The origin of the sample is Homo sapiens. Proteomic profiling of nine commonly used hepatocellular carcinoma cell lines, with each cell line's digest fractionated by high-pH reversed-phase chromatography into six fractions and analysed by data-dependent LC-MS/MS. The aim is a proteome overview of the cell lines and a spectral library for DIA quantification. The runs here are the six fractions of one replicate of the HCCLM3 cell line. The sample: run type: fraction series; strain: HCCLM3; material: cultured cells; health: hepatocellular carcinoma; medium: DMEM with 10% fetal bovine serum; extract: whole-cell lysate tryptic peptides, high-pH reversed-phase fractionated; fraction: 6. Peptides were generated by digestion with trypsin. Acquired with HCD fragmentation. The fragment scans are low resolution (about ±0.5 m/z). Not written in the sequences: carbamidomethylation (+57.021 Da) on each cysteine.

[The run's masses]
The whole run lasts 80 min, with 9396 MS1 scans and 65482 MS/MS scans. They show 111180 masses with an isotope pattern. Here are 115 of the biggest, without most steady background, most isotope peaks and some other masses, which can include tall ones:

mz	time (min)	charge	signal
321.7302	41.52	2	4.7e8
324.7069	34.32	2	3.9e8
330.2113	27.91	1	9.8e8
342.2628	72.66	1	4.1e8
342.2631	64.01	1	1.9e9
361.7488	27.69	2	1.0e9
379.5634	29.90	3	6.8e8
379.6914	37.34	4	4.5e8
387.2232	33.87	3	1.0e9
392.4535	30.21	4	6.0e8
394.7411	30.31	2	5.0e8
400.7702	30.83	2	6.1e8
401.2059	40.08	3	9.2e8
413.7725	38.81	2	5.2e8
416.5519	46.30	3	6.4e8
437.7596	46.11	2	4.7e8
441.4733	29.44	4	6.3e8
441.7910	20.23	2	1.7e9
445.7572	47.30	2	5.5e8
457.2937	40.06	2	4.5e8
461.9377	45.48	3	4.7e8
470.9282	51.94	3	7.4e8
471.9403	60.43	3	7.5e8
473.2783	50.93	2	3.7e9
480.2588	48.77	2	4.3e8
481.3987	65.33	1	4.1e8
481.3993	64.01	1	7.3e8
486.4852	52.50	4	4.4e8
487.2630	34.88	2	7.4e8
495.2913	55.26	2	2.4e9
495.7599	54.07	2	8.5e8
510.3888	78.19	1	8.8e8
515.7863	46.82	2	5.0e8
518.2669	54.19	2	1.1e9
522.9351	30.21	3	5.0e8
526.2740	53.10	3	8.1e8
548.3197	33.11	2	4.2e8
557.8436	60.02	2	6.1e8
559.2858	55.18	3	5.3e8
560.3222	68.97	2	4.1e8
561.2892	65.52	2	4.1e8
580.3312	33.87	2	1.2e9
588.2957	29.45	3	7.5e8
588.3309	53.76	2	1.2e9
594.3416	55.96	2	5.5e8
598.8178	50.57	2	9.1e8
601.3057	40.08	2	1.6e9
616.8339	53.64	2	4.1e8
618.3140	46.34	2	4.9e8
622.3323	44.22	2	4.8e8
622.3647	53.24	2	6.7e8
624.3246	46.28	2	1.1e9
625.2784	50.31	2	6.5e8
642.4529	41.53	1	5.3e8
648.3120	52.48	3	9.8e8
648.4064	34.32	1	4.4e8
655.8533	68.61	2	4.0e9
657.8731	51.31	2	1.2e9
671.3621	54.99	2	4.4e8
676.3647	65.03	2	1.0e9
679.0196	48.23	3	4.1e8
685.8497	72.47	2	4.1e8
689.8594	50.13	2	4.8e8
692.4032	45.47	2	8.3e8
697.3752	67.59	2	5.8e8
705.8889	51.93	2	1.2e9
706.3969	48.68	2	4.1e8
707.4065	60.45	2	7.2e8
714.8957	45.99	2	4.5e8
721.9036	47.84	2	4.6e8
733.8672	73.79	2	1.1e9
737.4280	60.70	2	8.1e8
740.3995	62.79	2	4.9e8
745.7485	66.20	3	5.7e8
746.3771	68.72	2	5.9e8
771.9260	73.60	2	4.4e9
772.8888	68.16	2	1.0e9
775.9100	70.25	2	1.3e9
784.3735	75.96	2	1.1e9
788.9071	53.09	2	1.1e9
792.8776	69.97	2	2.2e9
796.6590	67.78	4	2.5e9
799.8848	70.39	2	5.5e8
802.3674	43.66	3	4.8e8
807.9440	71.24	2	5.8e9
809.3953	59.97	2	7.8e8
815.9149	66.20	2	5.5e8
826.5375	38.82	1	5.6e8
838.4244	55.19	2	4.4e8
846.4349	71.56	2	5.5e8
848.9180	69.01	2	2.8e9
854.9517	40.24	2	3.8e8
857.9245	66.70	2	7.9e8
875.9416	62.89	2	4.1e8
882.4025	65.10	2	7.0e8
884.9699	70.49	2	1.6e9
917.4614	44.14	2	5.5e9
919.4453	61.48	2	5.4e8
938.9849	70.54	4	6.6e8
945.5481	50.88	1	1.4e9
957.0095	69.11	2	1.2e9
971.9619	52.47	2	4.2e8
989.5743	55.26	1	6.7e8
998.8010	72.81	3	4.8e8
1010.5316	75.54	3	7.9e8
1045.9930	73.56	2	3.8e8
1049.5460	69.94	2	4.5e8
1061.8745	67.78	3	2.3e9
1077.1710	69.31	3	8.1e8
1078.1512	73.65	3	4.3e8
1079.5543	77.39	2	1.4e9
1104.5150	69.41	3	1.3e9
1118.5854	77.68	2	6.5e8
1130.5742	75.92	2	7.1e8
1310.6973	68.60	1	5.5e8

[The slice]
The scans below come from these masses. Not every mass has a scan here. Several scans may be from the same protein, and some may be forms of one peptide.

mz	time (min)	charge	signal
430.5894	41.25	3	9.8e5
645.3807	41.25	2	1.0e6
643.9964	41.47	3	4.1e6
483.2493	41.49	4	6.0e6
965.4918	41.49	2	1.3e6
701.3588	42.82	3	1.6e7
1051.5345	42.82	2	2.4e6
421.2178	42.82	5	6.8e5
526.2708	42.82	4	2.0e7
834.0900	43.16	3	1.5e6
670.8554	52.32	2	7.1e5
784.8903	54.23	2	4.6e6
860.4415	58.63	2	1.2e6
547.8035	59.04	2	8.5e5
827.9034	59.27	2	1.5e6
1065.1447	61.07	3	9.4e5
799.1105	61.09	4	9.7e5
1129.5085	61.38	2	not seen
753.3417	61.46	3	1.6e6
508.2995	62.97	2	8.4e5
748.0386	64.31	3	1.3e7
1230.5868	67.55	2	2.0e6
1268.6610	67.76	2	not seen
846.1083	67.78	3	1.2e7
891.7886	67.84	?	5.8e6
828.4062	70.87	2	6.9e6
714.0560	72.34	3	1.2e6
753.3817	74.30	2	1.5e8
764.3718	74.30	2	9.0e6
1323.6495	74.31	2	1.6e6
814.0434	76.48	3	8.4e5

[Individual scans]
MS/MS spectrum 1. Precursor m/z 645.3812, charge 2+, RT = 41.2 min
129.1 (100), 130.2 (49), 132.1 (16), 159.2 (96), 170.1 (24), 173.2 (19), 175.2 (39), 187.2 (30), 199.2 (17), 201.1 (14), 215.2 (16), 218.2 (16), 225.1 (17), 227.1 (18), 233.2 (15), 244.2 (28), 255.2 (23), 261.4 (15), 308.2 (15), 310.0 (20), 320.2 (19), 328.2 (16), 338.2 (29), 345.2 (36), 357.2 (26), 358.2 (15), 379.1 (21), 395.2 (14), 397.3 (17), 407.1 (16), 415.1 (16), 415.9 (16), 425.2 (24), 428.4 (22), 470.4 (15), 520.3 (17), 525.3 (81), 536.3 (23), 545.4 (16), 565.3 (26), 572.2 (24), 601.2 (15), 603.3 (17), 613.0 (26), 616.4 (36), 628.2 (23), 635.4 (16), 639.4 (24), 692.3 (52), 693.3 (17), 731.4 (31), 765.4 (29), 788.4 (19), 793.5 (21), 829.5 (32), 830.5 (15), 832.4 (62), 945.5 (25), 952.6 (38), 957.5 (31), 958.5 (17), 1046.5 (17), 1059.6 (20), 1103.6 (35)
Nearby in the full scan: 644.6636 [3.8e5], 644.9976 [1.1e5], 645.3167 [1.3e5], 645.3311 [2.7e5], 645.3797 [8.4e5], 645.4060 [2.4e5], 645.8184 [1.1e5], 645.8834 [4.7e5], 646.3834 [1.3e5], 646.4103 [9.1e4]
Labelled peaks:
218.2  y(2)
428.4  y(4)
525.3  y(5)
639.4  y(6)
952.6  y(9)
545.4  y(10)^2
201.1  b(2)
338.2  b(3)
425.2  b(4)
765.4  b(7)
129.1  y(1)-H2O
320.2  b(3)-H2O
407.1  b(4)-H2O
520.3  b(5)-H2O
173.2  a(2)
397.3  a(4)
Putative peptide: SLHSIINPPIAK (0.99)
From: Ribosome-releasing factor 2, mitochondrial (GFM2, Q969S9)

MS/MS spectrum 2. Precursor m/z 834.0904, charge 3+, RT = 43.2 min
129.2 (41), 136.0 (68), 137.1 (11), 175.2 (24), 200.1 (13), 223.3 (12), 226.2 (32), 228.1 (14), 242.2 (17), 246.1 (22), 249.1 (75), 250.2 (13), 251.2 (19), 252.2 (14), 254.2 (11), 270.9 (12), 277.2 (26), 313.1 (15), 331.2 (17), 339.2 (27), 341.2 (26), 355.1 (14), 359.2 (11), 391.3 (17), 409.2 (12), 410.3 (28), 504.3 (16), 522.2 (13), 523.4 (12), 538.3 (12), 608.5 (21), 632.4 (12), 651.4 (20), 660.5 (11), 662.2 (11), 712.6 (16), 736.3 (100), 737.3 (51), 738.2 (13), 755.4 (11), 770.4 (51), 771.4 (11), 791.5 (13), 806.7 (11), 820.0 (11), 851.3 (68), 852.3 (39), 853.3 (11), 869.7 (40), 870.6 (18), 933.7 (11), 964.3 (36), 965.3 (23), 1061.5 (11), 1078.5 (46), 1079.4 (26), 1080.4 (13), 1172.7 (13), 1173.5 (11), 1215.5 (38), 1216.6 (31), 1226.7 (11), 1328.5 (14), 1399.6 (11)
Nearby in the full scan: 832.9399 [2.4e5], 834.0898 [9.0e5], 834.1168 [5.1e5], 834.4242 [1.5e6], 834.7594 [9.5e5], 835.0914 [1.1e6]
Labelled peaks:
175.2  y(1)
736.3  y(6)
851.3  y(7)
964.3  y(8)
1078.5  y(9)
1215.5  y(10)
608.5  y(10)^2
1328.5  y(11)
1399.6  y(12)
869.7  y(15)^2
933.7  y(16)^2
660.5  y(17)^3
277.2  b(2)
522.2  b(5)
1172.7  b(11)
662.2  y(5)-NH3
1061.5  y(9)-NH3
249.1  a(2)
136.0  imm Y
737.3  y(6) isotope
852.3  y(7) isotope
965.3  y(8) isotope
1079.4  y(9) isotope
1173.5  b(11) isotope
1216.6  y(10) isotope
Putative peptide: IYSGTIKPQLAIHNIN[Deamidated]GNCTER (0.95)
From: Ribosome-releasing factor 2, mitochondrial (GFM2, Q969S9)

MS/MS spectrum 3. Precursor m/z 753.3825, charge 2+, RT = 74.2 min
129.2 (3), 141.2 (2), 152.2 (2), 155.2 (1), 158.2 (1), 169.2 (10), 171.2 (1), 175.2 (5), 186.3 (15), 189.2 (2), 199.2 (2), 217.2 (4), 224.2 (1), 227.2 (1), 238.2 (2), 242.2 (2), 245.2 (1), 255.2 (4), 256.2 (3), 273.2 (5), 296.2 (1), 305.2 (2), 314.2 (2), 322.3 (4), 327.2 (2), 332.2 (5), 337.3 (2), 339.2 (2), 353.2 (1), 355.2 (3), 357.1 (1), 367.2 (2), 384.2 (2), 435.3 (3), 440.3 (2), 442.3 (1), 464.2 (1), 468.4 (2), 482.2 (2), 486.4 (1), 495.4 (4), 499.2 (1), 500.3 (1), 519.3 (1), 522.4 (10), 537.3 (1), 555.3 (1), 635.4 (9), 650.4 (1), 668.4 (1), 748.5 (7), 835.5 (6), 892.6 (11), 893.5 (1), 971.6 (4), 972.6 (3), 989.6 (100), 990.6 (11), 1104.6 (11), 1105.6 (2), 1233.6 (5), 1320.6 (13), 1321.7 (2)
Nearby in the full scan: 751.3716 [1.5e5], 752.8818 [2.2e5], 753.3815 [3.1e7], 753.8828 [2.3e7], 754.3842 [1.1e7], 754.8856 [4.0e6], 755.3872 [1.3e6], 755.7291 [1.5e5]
Labelled peaks:
175.2  y(1)
322.3  y(2)
435.3  y(3)
522.4  y(4)
635.4  y(5)
748.5  y(6)
835.5  y(7)
892.6  y(8)
989.6  y(9)
495.4  y(9)^2
1104.6  y(10)
1233.6  y(11)
1320.6  y(12)
186.3  b(2)
273.2  b(3)
971.6  y(9)-H2O
169.2  b(2)-NH3
255.2  b(3)-H2O
384.2  b(4)-H2O
499.2  b(5)-H2O
245.2  a(3)
893.5  y(8) isotope
990.6  y(9) isotope
1105.6  y(10) isotope
1321.7  y(12) isotope
Putative peptide: GQSEDPGSLLSLFR (0.99)
From: Amino acid transporter heavy chain SLC3A2 (SLC3A2, P08195)

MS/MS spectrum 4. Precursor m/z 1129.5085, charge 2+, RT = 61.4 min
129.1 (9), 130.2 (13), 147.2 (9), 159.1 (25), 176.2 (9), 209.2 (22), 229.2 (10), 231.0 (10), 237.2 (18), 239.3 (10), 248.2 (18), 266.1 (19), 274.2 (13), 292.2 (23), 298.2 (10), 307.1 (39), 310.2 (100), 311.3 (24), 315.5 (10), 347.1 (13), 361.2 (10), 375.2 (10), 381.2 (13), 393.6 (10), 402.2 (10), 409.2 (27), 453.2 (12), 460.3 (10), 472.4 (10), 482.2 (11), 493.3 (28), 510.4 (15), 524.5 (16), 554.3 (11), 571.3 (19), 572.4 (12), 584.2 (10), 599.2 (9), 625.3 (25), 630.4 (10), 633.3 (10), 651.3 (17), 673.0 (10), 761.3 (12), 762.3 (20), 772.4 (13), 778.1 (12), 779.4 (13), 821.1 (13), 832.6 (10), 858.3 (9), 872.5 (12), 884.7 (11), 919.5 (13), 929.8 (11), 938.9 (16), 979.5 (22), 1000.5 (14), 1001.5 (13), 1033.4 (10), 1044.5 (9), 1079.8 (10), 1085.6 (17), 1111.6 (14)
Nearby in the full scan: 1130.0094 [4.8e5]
Labelled peaks:
147.2  y(1)
307.1  y(2)
493.3  y(3)
651.3  y(5)
779.4  y(6)
979.5  y(8)
310.2  b(3)
409.2  b(4)
510.4  b(5)
625.3  b(6)
772.4  b(7)
919.5  b(8)
129.1  y(1)-H2O
633.3  y(5)-H2O
761.3  y(6)-H2O
762.3  y(6)-NH3
292.2  b(3)-H2O
381.2  a(4)
159.1  imm W
Putative peptide: ATHVTDFFTGSDSIQGTWCK (0.99)
From: Mediator of RNA polymerase II transcription subunit 23 (MED23, Q9ULK4)

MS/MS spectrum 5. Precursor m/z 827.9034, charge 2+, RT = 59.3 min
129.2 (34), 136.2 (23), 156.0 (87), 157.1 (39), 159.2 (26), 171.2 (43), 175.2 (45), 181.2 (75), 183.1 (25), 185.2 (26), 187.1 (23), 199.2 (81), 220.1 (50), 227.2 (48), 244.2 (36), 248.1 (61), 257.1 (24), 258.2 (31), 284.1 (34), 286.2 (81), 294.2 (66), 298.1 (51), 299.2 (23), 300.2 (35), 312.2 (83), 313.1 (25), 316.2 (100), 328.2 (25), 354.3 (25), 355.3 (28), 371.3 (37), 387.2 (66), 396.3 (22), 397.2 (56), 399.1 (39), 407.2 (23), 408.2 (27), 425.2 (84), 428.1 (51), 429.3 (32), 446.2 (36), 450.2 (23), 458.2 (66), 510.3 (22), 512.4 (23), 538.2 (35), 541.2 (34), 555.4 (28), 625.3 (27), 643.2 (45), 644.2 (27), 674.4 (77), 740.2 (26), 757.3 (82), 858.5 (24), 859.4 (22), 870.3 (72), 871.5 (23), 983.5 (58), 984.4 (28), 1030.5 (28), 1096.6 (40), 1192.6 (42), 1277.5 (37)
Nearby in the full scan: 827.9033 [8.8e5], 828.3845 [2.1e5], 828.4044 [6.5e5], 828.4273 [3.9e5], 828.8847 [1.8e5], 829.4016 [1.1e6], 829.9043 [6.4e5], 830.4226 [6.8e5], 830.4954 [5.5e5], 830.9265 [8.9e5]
Labelled peaks:
156.0  y(1)
316.2  y(2)
387.2  y(3)
458.2  y(4)
643.2  y(6)
757.3  y(7)
870.3  y(8)
983.5  y(9)
1096.6  y(10)
248.1  b(2)
446.2  b(4)
298.1  y(2)-H2O
625.3  y(6)-H2O
740.2  y(7)-NH3
428.1  b(4)-H2O
541.2  b(5)-H2O
220.1  a(2)
871.5  y(8) isotope
984.4  y(9) isotope
Putative peptide: CSPTLLLLNGQAACH (0.99)
From: Coatomer subunit epsilon (COPE, O14579)

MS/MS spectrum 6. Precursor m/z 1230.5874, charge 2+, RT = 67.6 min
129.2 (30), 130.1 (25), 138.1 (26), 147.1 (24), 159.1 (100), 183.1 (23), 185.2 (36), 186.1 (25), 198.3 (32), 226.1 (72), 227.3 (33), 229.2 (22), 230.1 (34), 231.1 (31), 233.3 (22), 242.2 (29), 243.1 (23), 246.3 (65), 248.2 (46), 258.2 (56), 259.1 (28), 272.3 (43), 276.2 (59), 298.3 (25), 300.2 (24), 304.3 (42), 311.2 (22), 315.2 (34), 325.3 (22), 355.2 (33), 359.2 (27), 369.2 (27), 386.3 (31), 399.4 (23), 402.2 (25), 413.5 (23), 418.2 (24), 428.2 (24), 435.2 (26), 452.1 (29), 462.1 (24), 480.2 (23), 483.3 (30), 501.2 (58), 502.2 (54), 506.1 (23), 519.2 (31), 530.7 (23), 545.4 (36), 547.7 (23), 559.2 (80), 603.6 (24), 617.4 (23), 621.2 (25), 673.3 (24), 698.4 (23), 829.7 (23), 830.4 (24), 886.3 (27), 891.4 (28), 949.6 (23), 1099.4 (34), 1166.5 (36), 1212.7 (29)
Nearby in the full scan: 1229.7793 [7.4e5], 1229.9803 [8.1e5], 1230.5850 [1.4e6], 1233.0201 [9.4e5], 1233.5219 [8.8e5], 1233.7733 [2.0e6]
Labelled peaks:
147.1  y(1)
246.3  y(2)
359.2  y(3)
545.4  y(4)
673.3  y(5)
1166.5  y(19)^2
276.2  b(2)
462.1  b(3)
519.2  b(4)
129.2  y(1)-H2O
229.2  y(2)-NH3
258.2  b(2)-H2O
501.2  b(4)-H2O
248.2  a(2)
159.1  imm W
Putative peptide: QFWGGLSQESHEQCIQWIVK (0.99)
From: Mediator of RNA polymerase II transcription subunit 23 (MED23, Q9ULK4)

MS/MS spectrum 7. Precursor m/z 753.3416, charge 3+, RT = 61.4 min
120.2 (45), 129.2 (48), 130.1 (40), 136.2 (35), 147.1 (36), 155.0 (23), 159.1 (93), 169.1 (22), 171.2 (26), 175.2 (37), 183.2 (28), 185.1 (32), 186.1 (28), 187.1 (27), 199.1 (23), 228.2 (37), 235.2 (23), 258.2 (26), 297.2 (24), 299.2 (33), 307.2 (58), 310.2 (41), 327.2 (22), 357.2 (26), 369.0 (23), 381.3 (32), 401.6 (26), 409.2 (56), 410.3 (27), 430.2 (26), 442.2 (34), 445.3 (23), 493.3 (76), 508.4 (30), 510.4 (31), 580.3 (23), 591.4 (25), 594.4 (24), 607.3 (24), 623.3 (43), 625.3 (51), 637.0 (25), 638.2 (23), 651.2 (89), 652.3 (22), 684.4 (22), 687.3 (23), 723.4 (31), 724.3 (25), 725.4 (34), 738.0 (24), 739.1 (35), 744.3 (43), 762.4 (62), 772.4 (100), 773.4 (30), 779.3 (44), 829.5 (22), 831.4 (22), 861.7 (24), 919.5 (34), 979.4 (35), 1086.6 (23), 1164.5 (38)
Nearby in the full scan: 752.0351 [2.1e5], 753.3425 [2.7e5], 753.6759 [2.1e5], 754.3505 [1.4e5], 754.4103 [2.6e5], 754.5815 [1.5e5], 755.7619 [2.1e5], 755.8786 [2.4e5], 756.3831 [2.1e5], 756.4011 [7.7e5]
Same neutral mass as scan 4, at another charge and at about the same time. Recurring here: scan 4's b(7), b(8), y(1), y(2), y(3), y(5), y(6) and y(8).
Labelled peaks:
147.1  y(1)
307.2  y(2)
493.3  y(3)
594.4  y(4)
651.2  y(5)
779.3  y(6)
979.4  y(8)
591.4  y(10)^2
744.3  y(13)^2
310.2  b(3)
409.2  b(4)
510.4  b(5)
625.3  b(6)
772.4  b(7)
919.5  b(8)
1164.5  b(11)
129.2  y(1)-H2O
155.0  b(2)-H2O
607.3  b(6)-H2O
120.2  imm F
159.1  imm W
652.3  y(5) isotope
773.4  b(7) isotope
Putative peptide: ATHVTDFFTGSDSIQGTWCK (0.99)
From: Mediator of RNA polymerase II transcription subunit 23 (MED23, Q9ULK4)

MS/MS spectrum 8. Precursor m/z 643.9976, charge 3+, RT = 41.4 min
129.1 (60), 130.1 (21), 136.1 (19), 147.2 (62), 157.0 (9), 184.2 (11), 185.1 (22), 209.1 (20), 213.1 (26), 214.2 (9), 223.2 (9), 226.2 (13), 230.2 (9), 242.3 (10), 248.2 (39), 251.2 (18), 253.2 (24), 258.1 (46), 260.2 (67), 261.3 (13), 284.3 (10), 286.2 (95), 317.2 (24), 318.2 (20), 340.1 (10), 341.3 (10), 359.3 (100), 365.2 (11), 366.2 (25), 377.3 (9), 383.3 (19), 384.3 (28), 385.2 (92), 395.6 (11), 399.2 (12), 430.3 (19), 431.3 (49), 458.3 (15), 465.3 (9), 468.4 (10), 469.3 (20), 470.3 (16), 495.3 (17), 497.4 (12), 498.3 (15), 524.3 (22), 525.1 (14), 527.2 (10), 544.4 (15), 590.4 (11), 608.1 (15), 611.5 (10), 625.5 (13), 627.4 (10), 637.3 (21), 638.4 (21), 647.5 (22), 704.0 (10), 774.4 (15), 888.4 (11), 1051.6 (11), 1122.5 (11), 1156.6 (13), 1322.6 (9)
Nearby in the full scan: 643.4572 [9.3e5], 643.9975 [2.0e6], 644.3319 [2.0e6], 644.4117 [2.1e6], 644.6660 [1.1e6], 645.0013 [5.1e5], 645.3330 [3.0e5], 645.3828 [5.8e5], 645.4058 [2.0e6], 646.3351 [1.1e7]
Labelled peaks:
147.2  y(1)
248.2  y(2)
377.3  y(3)
524.3  y(4)
637.3  y(5)
774.4  y(6)
888.4  y(7)
1051.6  y(8)
1122.5  y(9)
1322.6  y(11)
495.3  b(4)
608.1  b(5)
1156.6  b(10)
647.5  b(11)^2
704.0  b(12)^2
129.1  y(1)-H2O
230.2  y(2)-H2O
359.3  y(3)-H2O
226.2  b(2)-NH3
340.1  b(3)-H2O
590.4  b(5)-H2O
431.3  b(8)-H2O^2
136.1  imm Y
Putative peptide: NKDHLVTAYNHLFETK (0.99)
From: Peptidyl-prolyl cis-trans isomerase FKBP3 (FKBP3, Q00688)

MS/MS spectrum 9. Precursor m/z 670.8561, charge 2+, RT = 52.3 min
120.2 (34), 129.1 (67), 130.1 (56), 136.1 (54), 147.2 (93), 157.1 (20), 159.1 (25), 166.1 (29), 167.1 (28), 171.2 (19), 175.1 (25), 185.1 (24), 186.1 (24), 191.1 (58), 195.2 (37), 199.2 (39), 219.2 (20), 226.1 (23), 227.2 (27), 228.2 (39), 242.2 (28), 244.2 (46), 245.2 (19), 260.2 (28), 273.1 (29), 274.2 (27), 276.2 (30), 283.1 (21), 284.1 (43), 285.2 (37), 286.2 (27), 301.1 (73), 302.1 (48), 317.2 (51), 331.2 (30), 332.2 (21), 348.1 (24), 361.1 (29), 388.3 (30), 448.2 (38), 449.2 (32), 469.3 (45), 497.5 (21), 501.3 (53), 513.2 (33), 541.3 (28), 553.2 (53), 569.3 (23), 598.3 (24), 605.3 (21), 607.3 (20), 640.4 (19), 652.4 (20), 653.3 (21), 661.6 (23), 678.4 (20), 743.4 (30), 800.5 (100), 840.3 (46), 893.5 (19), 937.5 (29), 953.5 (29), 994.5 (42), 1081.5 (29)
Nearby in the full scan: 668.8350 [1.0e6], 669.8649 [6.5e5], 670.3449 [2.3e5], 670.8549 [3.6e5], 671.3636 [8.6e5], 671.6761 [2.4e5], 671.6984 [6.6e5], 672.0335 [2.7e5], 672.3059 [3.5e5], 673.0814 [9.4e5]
Labelled peaks:
147.2  y(1)
260.2  y(2)
317.2  y(3)
388.3  y(4)
501.3  y(5)
743.4  y(8)
800.5  y(9)
937.5  y(10)
469.3  y(10)^2
994.5  y(11)
219.2  b(2)
541.3  b(5)
598.3  b(6)
840.3  b(9)
953.5  b(10)
1081.5  b(12)
129.1  y(1)-H2O
242.2  y(2)-H2O
191.1  a(2)
513.2  a(5) or b(11)^2
120.2  imm F
Putative peptide: AFQGHGAGNLAGLK (0.99)
From: Amino acid transporter heavy chain SLC3A2 (SLC3A2, P08195)

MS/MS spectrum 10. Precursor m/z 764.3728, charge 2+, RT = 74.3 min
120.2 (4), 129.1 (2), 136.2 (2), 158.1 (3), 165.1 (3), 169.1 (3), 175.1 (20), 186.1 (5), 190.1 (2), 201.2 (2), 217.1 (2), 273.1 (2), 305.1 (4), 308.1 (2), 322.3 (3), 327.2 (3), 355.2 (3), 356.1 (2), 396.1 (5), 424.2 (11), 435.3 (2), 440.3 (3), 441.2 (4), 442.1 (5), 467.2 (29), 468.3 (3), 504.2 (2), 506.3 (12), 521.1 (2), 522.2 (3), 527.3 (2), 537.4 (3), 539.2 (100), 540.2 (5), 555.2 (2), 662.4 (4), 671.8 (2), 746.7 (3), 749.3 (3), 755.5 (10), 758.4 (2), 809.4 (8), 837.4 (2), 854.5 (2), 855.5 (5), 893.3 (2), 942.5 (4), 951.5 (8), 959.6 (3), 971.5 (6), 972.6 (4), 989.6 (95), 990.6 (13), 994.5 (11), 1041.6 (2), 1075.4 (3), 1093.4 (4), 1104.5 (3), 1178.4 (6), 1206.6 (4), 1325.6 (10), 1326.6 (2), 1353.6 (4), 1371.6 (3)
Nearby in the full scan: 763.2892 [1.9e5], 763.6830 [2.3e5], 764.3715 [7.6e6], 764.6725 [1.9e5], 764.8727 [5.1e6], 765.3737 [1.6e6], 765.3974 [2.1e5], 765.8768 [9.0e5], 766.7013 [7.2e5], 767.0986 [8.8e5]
Relative to scan 3, this peptide measures about 21.98 Da heavier. Recurring here: that scan's b(2), b(3), y(1), y(2), y(3), y(9) and y(10).
Labelled peaks:
175.1  y(1)
322.3  y(2)
435.3  y(3)
989.6  y(9)
1104.5  y(10)
186.1  b(2)
273.1  b(3)
424.2  b(4)
539.2  b(5)
893.3  b(9)
1093.4  b(11)
1206.6  b(12)
1353.6  b(13)
305.1  y(2)-NH3
504.2  y(4)-H2O
971.5  y(9)-H2O
169.1  b(2)-NH3
521.1  b(5)-H2O
522.2  b(5)-NH3
1075.4  b(11)-H2O
396.1  a(4)
1325.6  y(12)-NH3 or a(13)
755.5  p-H2O^2
120.2  imm F
540.2  b(5) isotope
990.6  y(9) isotope
Putative peptide: GQSEDPGSLLSLFR with a sodium ion in place of a proton (+21.982 Da); the site is not settled (0.90)
From: Amino acid transporter heavy chain SLC3A2 (SLC3A2, P08195)

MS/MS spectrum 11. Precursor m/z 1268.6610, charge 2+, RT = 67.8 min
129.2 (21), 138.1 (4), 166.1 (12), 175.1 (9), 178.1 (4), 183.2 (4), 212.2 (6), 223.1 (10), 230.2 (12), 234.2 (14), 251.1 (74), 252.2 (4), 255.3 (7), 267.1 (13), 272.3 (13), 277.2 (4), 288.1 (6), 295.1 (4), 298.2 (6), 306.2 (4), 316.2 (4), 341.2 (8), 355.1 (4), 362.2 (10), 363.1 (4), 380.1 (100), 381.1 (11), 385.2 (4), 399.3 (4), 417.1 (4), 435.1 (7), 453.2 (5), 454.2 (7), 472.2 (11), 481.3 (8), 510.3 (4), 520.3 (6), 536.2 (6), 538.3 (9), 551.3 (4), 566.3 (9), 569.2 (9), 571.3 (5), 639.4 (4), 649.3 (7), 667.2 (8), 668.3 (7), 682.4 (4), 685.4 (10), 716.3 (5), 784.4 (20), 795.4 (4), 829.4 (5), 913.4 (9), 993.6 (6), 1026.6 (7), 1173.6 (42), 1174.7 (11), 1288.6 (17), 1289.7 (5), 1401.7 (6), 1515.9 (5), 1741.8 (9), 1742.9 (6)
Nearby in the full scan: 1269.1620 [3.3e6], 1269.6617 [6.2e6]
Labelled peaks:
175.1  y(1)
272.3  y(2)
385.2  y(3)
472.2  y(4)
571.3  y(5)
685.4  y(6)
784.4  y(7)
913.4  y(8)
1026.6  y(9)
1173.6  y(10)
1288.6  y(11)
1401.7  y(12)
1515.9  y(13)
1741.8  y(15)
251.1  b(2)
380.1  b(3)
566.3  b(4)
667.2  b(5)
795.4  b(6)
682.4  b(11)^2
454.2  y(4)-H2O
362.2  b(3)-H2O
649.3  b(5)-H2O
223.1  a(2)
538.3  a(4)
639.4  a(5)
381.1  b(3) isotope
1174.7  y(10) isotope
1289.7  y(11) isotope
1742.9  y(15) isotope
Putative peptide: LHEWTKPENLDFIEVNVSLPR (0.99)
From: Leukocyte elastase inhibitor (SERPINB1, P30740)

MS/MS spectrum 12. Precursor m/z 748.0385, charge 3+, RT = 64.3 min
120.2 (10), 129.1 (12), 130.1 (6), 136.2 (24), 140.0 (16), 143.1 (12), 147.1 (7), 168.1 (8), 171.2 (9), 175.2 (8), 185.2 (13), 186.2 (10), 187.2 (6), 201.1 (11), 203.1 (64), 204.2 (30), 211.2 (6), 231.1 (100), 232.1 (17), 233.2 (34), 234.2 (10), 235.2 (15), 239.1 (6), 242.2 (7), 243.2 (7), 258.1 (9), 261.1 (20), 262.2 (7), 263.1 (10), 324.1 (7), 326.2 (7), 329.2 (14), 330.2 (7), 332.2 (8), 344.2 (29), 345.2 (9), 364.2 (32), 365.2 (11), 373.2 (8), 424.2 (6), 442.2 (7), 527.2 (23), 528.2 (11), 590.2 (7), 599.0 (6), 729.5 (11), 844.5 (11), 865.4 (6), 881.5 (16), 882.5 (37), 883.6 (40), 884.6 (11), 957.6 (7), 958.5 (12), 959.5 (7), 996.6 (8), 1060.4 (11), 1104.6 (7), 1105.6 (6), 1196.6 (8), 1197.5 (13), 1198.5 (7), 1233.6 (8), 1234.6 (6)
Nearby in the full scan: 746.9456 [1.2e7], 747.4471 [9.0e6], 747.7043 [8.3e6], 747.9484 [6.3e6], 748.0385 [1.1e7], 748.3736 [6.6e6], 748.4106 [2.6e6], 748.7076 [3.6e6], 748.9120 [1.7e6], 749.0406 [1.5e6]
Labelled peaks: no ion series assigned
Putative peptide: no confident match

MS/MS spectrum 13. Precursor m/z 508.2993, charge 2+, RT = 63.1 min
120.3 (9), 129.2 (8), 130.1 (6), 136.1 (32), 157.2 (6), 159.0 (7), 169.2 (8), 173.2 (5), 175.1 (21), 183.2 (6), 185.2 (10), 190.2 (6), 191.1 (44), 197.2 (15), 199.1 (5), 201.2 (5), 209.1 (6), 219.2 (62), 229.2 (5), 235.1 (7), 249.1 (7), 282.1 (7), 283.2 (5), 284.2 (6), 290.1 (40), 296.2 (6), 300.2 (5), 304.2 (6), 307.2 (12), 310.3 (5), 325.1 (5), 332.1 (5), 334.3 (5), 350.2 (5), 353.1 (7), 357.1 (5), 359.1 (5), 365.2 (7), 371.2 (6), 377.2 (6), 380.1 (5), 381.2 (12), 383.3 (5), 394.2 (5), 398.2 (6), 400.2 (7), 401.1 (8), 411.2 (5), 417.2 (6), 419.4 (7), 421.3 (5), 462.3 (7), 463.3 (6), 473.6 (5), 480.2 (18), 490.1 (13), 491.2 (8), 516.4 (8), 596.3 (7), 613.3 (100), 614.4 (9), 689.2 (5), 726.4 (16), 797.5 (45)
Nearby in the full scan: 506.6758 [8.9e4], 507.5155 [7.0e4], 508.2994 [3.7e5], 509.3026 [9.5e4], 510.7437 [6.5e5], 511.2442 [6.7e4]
Labelled peaks:
175.1  y(1)
304.2  y(2)
417.2  y(3)
516.4  y(4)
613.3  y(5)
307.2  y(5)^2
726.4  y(6)
797.5  y(7)
219.2  b(2)
290.1  b(3)
157.2  y(1)-H2O
400.2  y(3)-NH3
596.3  y(5)-NH3
201.2  b(2)-H2O
191.1  a(2)
120.3  imm F
614.4  y(5) isotope
Putative peptide: AFALPVLER (0.99)
From: Probable ATP-dependent RNA helicase DDX27 (DDX27, Q96GQ7)

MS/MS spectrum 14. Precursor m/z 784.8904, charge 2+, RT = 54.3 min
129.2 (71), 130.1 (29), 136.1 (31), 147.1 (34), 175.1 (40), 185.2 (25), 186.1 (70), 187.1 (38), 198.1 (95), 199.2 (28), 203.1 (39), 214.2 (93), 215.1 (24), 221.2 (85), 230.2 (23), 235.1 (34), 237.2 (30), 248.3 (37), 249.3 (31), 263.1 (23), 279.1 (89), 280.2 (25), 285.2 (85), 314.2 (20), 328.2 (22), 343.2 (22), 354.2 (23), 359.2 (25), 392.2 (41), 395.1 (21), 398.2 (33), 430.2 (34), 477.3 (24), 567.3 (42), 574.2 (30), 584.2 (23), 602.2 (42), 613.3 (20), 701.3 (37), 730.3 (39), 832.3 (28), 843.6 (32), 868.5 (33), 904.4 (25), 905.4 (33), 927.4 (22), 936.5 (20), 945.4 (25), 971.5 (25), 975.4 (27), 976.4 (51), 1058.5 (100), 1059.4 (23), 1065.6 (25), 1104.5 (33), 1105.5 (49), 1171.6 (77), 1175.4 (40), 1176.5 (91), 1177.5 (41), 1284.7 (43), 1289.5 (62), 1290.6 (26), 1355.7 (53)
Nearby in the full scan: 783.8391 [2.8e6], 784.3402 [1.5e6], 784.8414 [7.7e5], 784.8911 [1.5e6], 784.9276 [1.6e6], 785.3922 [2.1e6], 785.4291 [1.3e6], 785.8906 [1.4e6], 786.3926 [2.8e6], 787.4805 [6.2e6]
Labelled peaks:
147.1  y(1)
248.3  y(2)
477.3  y(4)
868.5  y(7)
1104.5  y(9)
602.2  b(5)
701.3  b(6)
832.3  b(7)
945.4  b(8)
129.2  y(1)-H2O
230.2  y(2)-H2O
359.2  y(3)-NH3
584.2  b(5)-H2O
927.4  b(8)-H2O
221.2  a(2)
574.2  a(5)
Putative peptide: TFTDHVMLFTQTK (0.99)
From: Probable ATP-dependent RNA helicase DDX27 (DDX27, Q96GQ7)

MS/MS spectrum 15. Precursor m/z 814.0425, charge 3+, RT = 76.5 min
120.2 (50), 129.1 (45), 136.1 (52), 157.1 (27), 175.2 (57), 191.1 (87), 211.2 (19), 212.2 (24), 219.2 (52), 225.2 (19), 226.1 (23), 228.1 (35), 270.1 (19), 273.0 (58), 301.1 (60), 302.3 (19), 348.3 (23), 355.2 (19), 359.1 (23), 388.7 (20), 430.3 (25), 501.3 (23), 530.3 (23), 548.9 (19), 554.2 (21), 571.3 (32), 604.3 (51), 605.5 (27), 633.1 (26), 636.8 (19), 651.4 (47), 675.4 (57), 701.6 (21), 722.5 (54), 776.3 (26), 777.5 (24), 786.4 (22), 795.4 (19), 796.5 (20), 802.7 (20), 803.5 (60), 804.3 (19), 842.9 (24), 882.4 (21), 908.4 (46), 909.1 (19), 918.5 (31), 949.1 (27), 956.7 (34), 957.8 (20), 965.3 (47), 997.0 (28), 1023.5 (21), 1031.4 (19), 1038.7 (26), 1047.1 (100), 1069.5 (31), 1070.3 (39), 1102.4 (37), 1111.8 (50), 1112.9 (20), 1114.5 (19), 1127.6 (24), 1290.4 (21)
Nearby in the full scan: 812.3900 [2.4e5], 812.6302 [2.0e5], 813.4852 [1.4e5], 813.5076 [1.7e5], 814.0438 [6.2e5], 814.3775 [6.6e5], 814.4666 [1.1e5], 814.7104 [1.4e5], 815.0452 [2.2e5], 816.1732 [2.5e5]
Labelled peaks:
175.2  y(1)
359.1  y(3)
604.3  y(6)
675.4  y(7)
803.5  y(8)
918.5  y(9)
1031.4  y(10)
722.5  y(13)^2
842.9  y(15)^2
908.4  y(16)^2
965.3  y(17)^2
1047.1  y(18)^2
1111.8  y(19)^2
219.2  b(2)
348.3  b(3)
157.1  y(1)-H2O
228.1  y(2)-H2O
530.3  y(5)-NH3
786.4  y(8)-NH3
1127.6  b(9)-NH3
191.1  a(2)
120.2  imm F
136.1  imm Y
804.3  y(8) isotope
Putative peptide: AFEYNMQIFNELDQAGSTLAR plus a sodium ion in place of a proton (+21.982 Da), site not determined (0.90)
From: Heme oxygenase 2 (HMOX2, P30519)

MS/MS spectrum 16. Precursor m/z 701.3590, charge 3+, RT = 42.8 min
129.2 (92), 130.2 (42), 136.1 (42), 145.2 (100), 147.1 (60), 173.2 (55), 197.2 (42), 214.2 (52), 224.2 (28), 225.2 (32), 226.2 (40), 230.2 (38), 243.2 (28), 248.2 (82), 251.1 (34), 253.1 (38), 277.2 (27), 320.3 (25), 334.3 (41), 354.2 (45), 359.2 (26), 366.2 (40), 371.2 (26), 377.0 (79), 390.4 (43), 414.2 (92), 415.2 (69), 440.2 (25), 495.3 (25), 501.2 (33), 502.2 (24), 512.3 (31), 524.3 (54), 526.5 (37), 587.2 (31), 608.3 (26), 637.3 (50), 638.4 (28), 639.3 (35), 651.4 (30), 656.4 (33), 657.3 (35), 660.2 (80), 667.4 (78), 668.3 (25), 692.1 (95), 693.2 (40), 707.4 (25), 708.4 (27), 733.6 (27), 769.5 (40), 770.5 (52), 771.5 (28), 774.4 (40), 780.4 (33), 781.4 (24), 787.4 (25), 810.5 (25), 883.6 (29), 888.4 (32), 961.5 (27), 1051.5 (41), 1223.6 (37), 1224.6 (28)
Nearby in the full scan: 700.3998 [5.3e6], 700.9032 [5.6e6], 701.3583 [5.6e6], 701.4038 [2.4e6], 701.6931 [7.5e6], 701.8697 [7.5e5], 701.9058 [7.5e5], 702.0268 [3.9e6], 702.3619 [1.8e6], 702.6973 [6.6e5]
Against scan 8, this peptide measures about 172.08 Da heavier. Recurring here: that scan's y(1), y(2), y(4), y(5), y(6) and y(7). Moved by the same mass, divided by the ion's charge: that scan's b(4) to 667.4 (b(6) here), b(5) to 780.4 (b(7) here), b(11)^2 to 733.6 (b(13)^2 here), y(8) to 1223.6 (y(10) here).
Labelled peaks:
147.1  y(1)
248.2  y(2)
524.3  y(4)
637.3  y(5)
774.4  y(6)
888.4  y(7)
1223.6  y(10)
787.4  y(13)^2
173.2  b(2)
667.4  b(6)
334.3  b(6)^2
780.4  b(7)
440.2  b(8)^2
733.6  b(13)^2
359.2  y(3)-H2O
512.3  b(5)-H2O
145.2  a(2)
526.5  b(10)^2 or y(8)^2
1051.5  y(8) or b(10)
136.1  imm Y
668.3  b(6) isotope
1224.6  y(10) isotope
Putative peptide: TANKDHLVTAYNHLFETK (0.99)
From: Peptidyl-prolyl cis-trans isomerase FKBP3 (FKBP3, Q00688)

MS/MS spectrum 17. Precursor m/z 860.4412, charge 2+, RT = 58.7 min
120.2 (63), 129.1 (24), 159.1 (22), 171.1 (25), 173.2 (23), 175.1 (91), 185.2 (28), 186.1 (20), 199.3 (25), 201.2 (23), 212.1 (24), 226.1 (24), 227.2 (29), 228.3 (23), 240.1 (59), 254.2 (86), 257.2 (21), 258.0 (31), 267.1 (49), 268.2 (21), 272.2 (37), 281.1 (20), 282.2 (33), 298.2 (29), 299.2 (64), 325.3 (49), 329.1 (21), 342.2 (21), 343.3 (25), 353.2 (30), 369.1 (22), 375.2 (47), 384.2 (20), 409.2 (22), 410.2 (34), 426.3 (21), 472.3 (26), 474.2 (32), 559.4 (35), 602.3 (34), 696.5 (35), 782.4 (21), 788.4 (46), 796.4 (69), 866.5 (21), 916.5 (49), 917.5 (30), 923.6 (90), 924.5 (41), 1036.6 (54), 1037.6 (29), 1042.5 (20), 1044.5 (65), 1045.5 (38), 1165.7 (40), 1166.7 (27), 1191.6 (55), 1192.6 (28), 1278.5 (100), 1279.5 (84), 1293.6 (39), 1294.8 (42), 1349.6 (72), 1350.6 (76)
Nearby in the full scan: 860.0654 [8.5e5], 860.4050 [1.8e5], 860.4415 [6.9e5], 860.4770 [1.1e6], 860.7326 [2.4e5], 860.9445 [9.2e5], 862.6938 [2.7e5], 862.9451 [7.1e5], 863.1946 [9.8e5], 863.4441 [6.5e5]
Labelled peaks:
175.1  y(1)
375.2  y(3)
474.2  y(4)
602.3  y(5)
788.4  y(6)
916.5  y(7)
1044.5  y(8)
1191.6  y(9)
1278.5  y(10)
1349.6  y(11)
171.1  b(2)
272.2  b(3)
254.2  b(3)-H2O
353.2  b(4)-H2O
343.3  a(4)
120.2  imm F
159.1  imm W
917.5  y(7) isotope
1045.5  y(8) isotope
1192.6  y(9) isotope
1279.5  y(10) isotope
1350.6  y(11) isotope
Putative peptide: LGTVASFQQWQVAER (0.99)
From: Protein mono-ADP-ribosyltransferase PARP10 (PARP10, Q53GL7)

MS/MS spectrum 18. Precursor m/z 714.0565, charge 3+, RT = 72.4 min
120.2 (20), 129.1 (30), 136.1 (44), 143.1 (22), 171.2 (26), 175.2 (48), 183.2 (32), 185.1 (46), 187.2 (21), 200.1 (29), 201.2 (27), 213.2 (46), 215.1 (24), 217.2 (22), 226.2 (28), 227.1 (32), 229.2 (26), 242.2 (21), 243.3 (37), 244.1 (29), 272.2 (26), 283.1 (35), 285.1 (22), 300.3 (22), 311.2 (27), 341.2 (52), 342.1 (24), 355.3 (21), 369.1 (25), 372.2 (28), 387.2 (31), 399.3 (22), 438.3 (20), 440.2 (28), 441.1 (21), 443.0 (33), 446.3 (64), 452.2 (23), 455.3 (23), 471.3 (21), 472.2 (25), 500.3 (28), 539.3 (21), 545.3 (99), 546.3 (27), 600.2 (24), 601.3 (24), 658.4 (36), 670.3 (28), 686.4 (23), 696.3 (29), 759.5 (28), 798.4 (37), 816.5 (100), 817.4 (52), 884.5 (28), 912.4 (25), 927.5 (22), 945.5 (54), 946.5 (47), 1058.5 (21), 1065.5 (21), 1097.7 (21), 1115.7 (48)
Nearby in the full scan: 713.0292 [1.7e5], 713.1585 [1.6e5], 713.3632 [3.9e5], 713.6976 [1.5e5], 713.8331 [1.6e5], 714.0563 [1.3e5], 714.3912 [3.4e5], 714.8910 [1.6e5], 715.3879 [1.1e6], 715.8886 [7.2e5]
Labelled peaks:
175.2  y(1)
446.3  y(4)
545.3  y(5)
658.4  y(6)
759.5  y(7)
816.5  y(8)
945.5  y(9)
1058.5  y(10)
1115.7  y(11)
213.2  b(2)
471.3  b(4)
300.3  b(5)^2
670.3  b(6)
912.4  b(8)
341.2  y(3)-H2O
927.5  y(9)-H2O
1065.5  b(10)-NH3
185.1  a(2)
884.5  a(8)
798.4  b(7) or b(15)^2
546.3  y(5) isotope
817.4  y(8) isotope
Putative peptide: VLEEQAQNLGLEGTLVSLAR (0.99)
From: Protein mono-ADP-ribosyltransferase PARP10 (PARP10, Q53GL7)

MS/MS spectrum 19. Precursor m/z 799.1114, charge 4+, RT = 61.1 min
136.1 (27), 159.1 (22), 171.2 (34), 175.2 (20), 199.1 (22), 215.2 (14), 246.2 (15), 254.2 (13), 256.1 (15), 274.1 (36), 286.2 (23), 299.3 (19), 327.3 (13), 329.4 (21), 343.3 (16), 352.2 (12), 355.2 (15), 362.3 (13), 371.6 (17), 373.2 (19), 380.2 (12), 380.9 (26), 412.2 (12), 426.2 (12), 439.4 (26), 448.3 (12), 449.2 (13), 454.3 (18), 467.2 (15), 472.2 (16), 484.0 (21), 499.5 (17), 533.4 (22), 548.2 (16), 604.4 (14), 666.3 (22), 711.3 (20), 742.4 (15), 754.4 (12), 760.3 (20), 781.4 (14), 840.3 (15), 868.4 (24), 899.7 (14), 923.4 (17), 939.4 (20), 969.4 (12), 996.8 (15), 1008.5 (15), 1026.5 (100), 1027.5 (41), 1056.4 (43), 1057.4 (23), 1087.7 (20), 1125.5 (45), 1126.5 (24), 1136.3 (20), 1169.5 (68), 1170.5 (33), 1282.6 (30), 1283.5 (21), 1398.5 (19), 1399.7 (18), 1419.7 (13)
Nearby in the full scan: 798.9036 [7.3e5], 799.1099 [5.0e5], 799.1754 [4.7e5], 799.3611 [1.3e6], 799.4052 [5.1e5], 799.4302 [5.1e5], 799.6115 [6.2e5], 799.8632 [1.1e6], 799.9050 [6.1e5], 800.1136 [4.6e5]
Labelled peaks:
175.2  y(1)
711.3  y(5)
840.3  y(6)
969.4  y(7)
1056.4  y(8)
1169.5  y(9)
1282.6  y(10)
1419.7  y(11)
899.7  y(14)^2
1008.5  y(16)^2
1087.7  y(18)^2
1136.3  y(19)^2
380.2  b(3)
467.2  b(4)
760.3  b(7)
380.9  b(7)^2
923.4  b(8)
286.2  y(2)-NH3
449.2  b(4)-H2O
548.2  b(5)-H2O
215.2  a(2)
352.2  a(3) or b(6)^2
742.4  b(14)^2 or b(7)-H2O
136.1  imm Y
1057.4  y(8) isotope
1170.5  y(9) isotope
1283.5  y(10) isotope
Putative peptide: ELHSVHGYPGTFASCMHILSEETCFQR (0.99)
From: RAD50-interacting protein 1 (RINT1, Q6NUQ1)

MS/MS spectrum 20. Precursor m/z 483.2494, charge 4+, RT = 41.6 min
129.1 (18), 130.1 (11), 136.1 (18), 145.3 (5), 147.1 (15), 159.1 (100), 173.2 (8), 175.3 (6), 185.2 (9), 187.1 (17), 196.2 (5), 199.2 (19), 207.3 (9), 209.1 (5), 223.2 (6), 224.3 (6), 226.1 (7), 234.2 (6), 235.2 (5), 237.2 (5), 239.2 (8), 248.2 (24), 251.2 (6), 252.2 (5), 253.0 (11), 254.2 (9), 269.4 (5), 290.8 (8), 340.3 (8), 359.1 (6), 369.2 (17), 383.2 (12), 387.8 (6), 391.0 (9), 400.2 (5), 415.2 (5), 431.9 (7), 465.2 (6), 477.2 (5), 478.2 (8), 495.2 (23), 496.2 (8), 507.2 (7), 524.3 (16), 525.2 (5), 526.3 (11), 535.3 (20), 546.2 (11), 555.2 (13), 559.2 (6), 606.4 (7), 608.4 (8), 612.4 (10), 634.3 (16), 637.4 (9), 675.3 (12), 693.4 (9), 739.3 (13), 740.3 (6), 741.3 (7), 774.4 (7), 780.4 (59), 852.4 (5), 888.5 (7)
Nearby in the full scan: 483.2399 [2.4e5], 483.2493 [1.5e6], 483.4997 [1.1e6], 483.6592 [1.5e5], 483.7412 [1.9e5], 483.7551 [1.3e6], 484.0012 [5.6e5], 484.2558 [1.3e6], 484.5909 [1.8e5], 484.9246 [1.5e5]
Same neutral mass as scan 8, at another charge and at about the same time. Recurring here: scan 8's b(4), b(5), y(1), y(2), y(4), y(5), y(6) and y(7).
Labelled peaks:
147.1  y(1)
248.2  y(2)
524.3  y(4)
637.4  y(5)
774.4  y(6)
888.5  y(7)
526.3  y(8)^2
612.4  y(10)^2
495.2  b(4)
608.4  b(5)
129.1  y(1)-H2O
359.1  y(3)-H2O
226.1  b(2)-NH3
477.2  b(4)-H2O
478.2  b(4)-NH3
780.4  a(7)
136.1  imm Y
496.2  b(4) isotope
525.2  y(4) isotope
Putative peptide: NKDHLVTAYNHLFETK (0.99)
From: Peptidyl-prolyl cis-trans isomerase FKBP3 (FKBP3, Q00688)

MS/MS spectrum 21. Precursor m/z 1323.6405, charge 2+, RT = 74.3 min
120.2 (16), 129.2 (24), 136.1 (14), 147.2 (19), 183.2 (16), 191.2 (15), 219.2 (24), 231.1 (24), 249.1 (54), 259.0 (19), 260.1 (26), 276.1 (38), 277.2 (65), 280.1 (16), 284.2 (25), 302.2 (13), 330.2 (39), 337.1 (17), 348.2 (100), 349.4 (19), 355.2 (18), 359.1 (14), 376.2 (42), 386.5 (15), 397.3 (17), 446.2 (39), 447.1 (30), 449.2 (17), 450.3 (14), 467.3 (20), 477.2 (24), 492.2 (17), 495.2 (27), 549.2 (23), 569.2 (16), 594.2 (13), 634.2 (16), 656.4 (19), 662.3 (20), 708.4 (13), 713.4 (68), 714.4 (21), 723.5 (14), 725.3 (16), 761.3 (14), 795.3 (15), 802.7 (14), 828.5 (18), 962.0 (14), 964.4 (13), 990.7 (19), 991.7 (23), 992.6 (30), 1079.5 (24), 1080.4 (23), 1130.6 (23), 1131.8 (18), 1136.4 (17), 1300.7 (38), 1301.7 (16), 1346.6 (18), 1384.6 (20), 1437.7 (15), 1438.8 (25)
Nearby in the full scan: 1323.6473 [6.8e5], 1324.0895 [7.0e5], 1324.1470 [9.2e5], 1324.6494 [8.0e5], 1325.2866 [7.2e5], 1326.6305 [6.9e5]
Labelled peaks:
147.2  y(1)
260.1  y(2)
359.1  y(3)
446.2  y(4)
656.4  y(6)
713.4  y(7)
828.5  y(8)
1130.6  y(11)
1300.7  y(13)
1437.7  y(14)
962.0  y(19)^2
277.2  b(2)
348.2  b(3)
495.2  b(4)
723.5  b(6)
129.2  y(1)-H2O
259.0  b(2)-H2O
330.2  b(3)-H2O
477.2  b(4)-H2O
1384.6  b(13)-H2O
249.1  a(2)
467.3  a(4)
120.2  imm F
714.4  y(7) isotope
1131.8  y(11) isotope
1301.7  y(13) isotope
Putative peptide: EFAFIDMPDAAHGISSQDGPLSVLK picked at isotope +1 (0.80); EFAFIDMPDAAHGISSQ[Deamidated]DGPLSVLK (0.05)
The extra dalton could be deamidation or an isotope peak.
From: Gasdermin-E (GSDME, O60443)

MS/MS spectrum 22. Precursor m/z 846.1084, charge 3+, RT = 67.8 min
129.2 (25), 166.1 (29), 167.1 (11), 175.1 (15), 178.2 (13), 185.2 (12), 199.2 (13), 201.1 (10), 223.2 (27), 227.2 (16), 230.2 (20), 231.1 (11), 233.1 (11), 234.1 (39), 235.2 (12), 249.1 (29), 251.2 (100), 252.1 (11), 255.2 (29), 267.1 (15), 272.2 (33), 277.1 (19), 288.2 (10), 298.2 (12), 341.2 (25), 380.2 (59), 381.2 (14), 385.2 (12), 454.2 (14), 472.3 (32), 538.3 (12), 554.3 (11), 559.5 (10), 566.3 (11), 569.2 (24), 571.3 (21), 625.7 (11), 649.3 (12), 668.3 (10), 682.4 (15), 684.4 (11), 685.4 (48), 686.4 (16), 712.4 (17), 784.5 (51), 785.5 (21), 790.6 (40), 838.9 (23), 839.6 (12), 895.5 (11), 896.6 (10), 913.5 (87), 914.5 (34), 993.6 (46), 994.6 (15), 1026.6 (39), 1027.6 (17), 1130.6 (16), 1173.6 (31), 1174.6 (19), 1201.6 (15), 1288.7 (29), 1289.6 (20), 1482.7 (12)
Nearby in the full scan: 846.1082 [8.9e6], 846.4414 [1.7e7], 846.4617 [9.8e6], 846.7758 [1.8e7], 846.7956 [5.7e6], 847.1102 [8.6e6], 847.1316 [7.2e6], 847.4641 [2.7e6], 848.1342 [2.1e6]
The same neutral mass as scan 11, at another charge and at about the same time. The peaks in common include scan 11's y(4), y(5), y(6), y(7), y(8), y(9), y(10) and y(11).
Labelled peaks:
175.1  y(1)
272.2  y(2)
385.2  y(3)
472.3  y(4)
571.3  y(5)
685.4  y(6)
784.5  y(7)
913.5  y(8)
1026.6  y(9)
1173.6  y(10)
1288.7  y(11)
251.2  b(2)
380.2  b(3)
566.3  b(4)
682.4  b(11)^2
255.2  y(2)-NH3
454.2  y(4)-H2O
554.3  y(5)-NH3
668.3  y(6)-NH3
895.5  y(8)-H2O
233.1  b(2)-H2O
649.3  b(5)-H2O
223.2  a(2)
538.3  a(4)
381.2  b(3) isotope
686.4  y(6) isotope
785.5  y(7) isotope
914.5  y(8) isotope
1027.6  y(9) isotope
1174.6  y(10) isotope
1289.6  y(11) isotope
Putative peptide: LHEWTKPENLDFIEVNVSLPR (0.99)
From: Leukocyte elastase inhibitor (SERPINB1, P30740)

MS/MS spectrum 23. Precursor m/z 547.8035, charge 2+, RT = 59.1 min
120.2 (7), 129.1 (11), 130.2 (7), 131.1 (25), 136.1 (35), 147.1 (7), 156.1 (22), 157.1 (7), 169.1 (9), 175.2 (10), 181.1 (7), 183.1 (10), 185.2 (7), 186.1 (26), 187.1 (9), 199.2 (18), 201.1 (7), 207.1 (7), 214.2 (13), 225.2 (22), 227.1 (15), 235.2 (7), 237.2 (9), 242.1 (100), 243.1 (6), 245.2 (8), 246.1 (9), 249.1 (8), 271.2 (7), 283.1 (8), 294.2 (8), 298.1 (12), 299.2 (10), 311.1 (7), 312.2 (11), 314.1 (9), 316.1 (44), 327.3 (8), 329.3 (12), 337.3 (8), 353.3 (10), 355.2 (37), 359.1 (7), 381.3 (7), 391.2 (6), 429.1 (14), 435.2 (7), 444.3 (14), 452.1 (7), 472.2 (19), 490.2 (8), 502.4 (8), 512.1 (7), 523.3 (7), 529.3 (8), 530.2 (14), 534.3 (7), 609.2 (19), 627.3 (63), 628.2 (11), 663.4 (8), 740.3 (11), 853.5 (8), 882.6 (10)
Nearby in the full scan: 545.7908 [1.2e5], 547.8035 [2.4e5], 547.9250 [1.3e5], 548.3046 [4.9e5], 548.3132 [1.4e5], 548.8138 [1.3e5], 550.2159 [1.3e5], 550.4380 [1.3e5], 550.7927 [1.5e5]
Labelled peaks:
156.1  y(1)
316.1  y(2)
429.1  y(3)
530.2  y(4)
627.3  y(5)
314.1  y(5)^2
740.3  y(6)
853.5  y(7)
242.1  b(2)
355.2  b(3)
298.1  y(2)-H2O
512.1  y(4)-H2O
225.2  b(2)-NH3
214.2  a(2)
327.3  a(3)
628.2  y(5) isotope
Putative peptide: LQIIPTLCH (0.99)
From: Gasdermin-E (GSDME, O60443)

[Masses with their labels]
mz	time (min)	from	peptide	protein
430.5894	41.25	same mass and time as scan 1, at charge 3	SLHSIINPPIAK	GFM2
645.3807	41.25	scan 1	SLHSIINPPIAK	GFM2
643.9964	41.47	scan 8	NKDHLVTAYNHLFETK	FKBP3
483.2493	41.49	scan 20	NKDHLVTAYNHLFETK	FKBP3
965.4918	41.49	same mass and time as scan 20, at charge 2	NKDHLVTAYNHLFETK	FKBP3
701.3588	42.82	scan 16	TANKDHLVTAYNHLFETK	FKBP3
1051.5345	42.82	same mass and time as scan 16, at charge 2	TANKDHLVTAYNHLFETK	FKBP3
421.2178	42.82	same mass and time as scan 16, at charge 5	TANKDHLVTAYNHLFETK	FKBP3
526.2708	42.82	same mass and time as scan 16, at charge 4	TANKDHLVTAYNHLFETK	FKBP3
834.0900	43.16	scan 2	IYSGTIKPQLAIHNIN[Deamidated]GNCTER	GFM2
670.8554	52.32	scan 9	AFQGHGAGNLAGLK	SLC3A2
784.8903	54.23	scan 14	TFTDHVMLFTQTK	DDX27
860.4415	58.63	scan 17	LGTVASFQQWQVAER	PARP10
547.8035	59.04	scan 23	LQIIPTLCH	GSDME
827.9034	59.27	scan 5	CSPTLLLLNGQAACH	COPE
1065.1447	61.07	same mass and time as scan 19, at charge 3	ELHSVHGYPGTFASCMHILSEETCFQR	RINT1
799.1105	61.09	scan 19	ELHSVHGYPGTFASCMHILSEETCFQR	RINT1
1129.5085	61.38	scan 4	ATHVTDFFTGSDSIQGTWCK	MED23
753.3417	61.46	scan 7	ATHVTDFFTGSDSIQGTWCK	MED23
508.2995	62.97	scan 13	AFALPVLER	DDX27
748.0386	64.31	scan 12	no label	-
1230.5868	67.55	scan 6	QFWGGLSQESHEQCIQWIVK	MED23
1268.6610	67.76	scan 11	LHEWTKPENLDFIEVNVSLPR	SERPINB1
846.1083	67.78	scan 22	LHEWTKPENLDFIEVNVSLPR	SERPINB1
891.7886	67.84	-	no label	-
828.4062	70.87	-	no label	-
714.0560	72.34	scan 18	VLEEQAQNLGLEGTLVSLAR	PARP10
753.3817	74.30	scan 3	GQSEDPGSLLSLFR	SLC3A2
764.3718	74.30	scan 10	GQSEDPGSLLSLFR with a sodium ion in place of a proton (+21.982 Da) (unlocalised)	SLC3A2
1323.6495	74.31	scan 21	EFAFIDMPDAAHGISSQDGPLSVLK picked at isotope +1 (uncertain)	GSDME
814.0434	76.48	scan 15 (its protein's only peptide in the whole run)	AFEYNMQIFNELDQAGSTLAR plus a sodium ion in place of a proton (+21.982 Da), site not determined	HMOX2 (rests on one peptide)

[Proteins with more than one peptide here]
- Scans 1 and 2: 2 peptides of Ribosome-releasing factor 2, mitochondrial (GFM2, Q969S9). These scans cover residues 58-69 and 388-409 of its 779 residues.
- Scans 3, 9 and 10: 2 peptides of Amino acid transporter heavy chain SLC3A2 (SLC3A2, P08195). These scans cover residues 232-245 and 511-524 of its 630 residues.
- Scans 4, 6 and 7: 2 peptides of Mediator of RNA polymerase II transcription subunit 23 (MED23, Q9ULK4). These scans cover residues 46-65 and 694-713 of its 1368 residues.
- Scans 8, 16 and 20: 2 peptides of Peptidyl-prolyl cis-trans isomerase FKBP3 (FKBP3, Q00688). These scans cover residues 53-70 of its 224 residues.
- Scans 13 and 14: 2 peptides of Probable ATP-dependent RNA helicase DDX27 (DDX27, Q96GQ7). These scans cover residues 240-248 and 430-442 of its 765 residues.
- Scans 17 and 18: 2 peptides of Protein mono-ADP-ribosyltransferase PARP10 (PARP10, Q53GL7). These scans cover residues 149-168 and 214-228 of its 1025 residues.
- Scans 21 and 23: 2 peptides of Gasdermin-E (GSDME, O60443). These scans cover residues 262-286 and 410-418 of its 496 residues.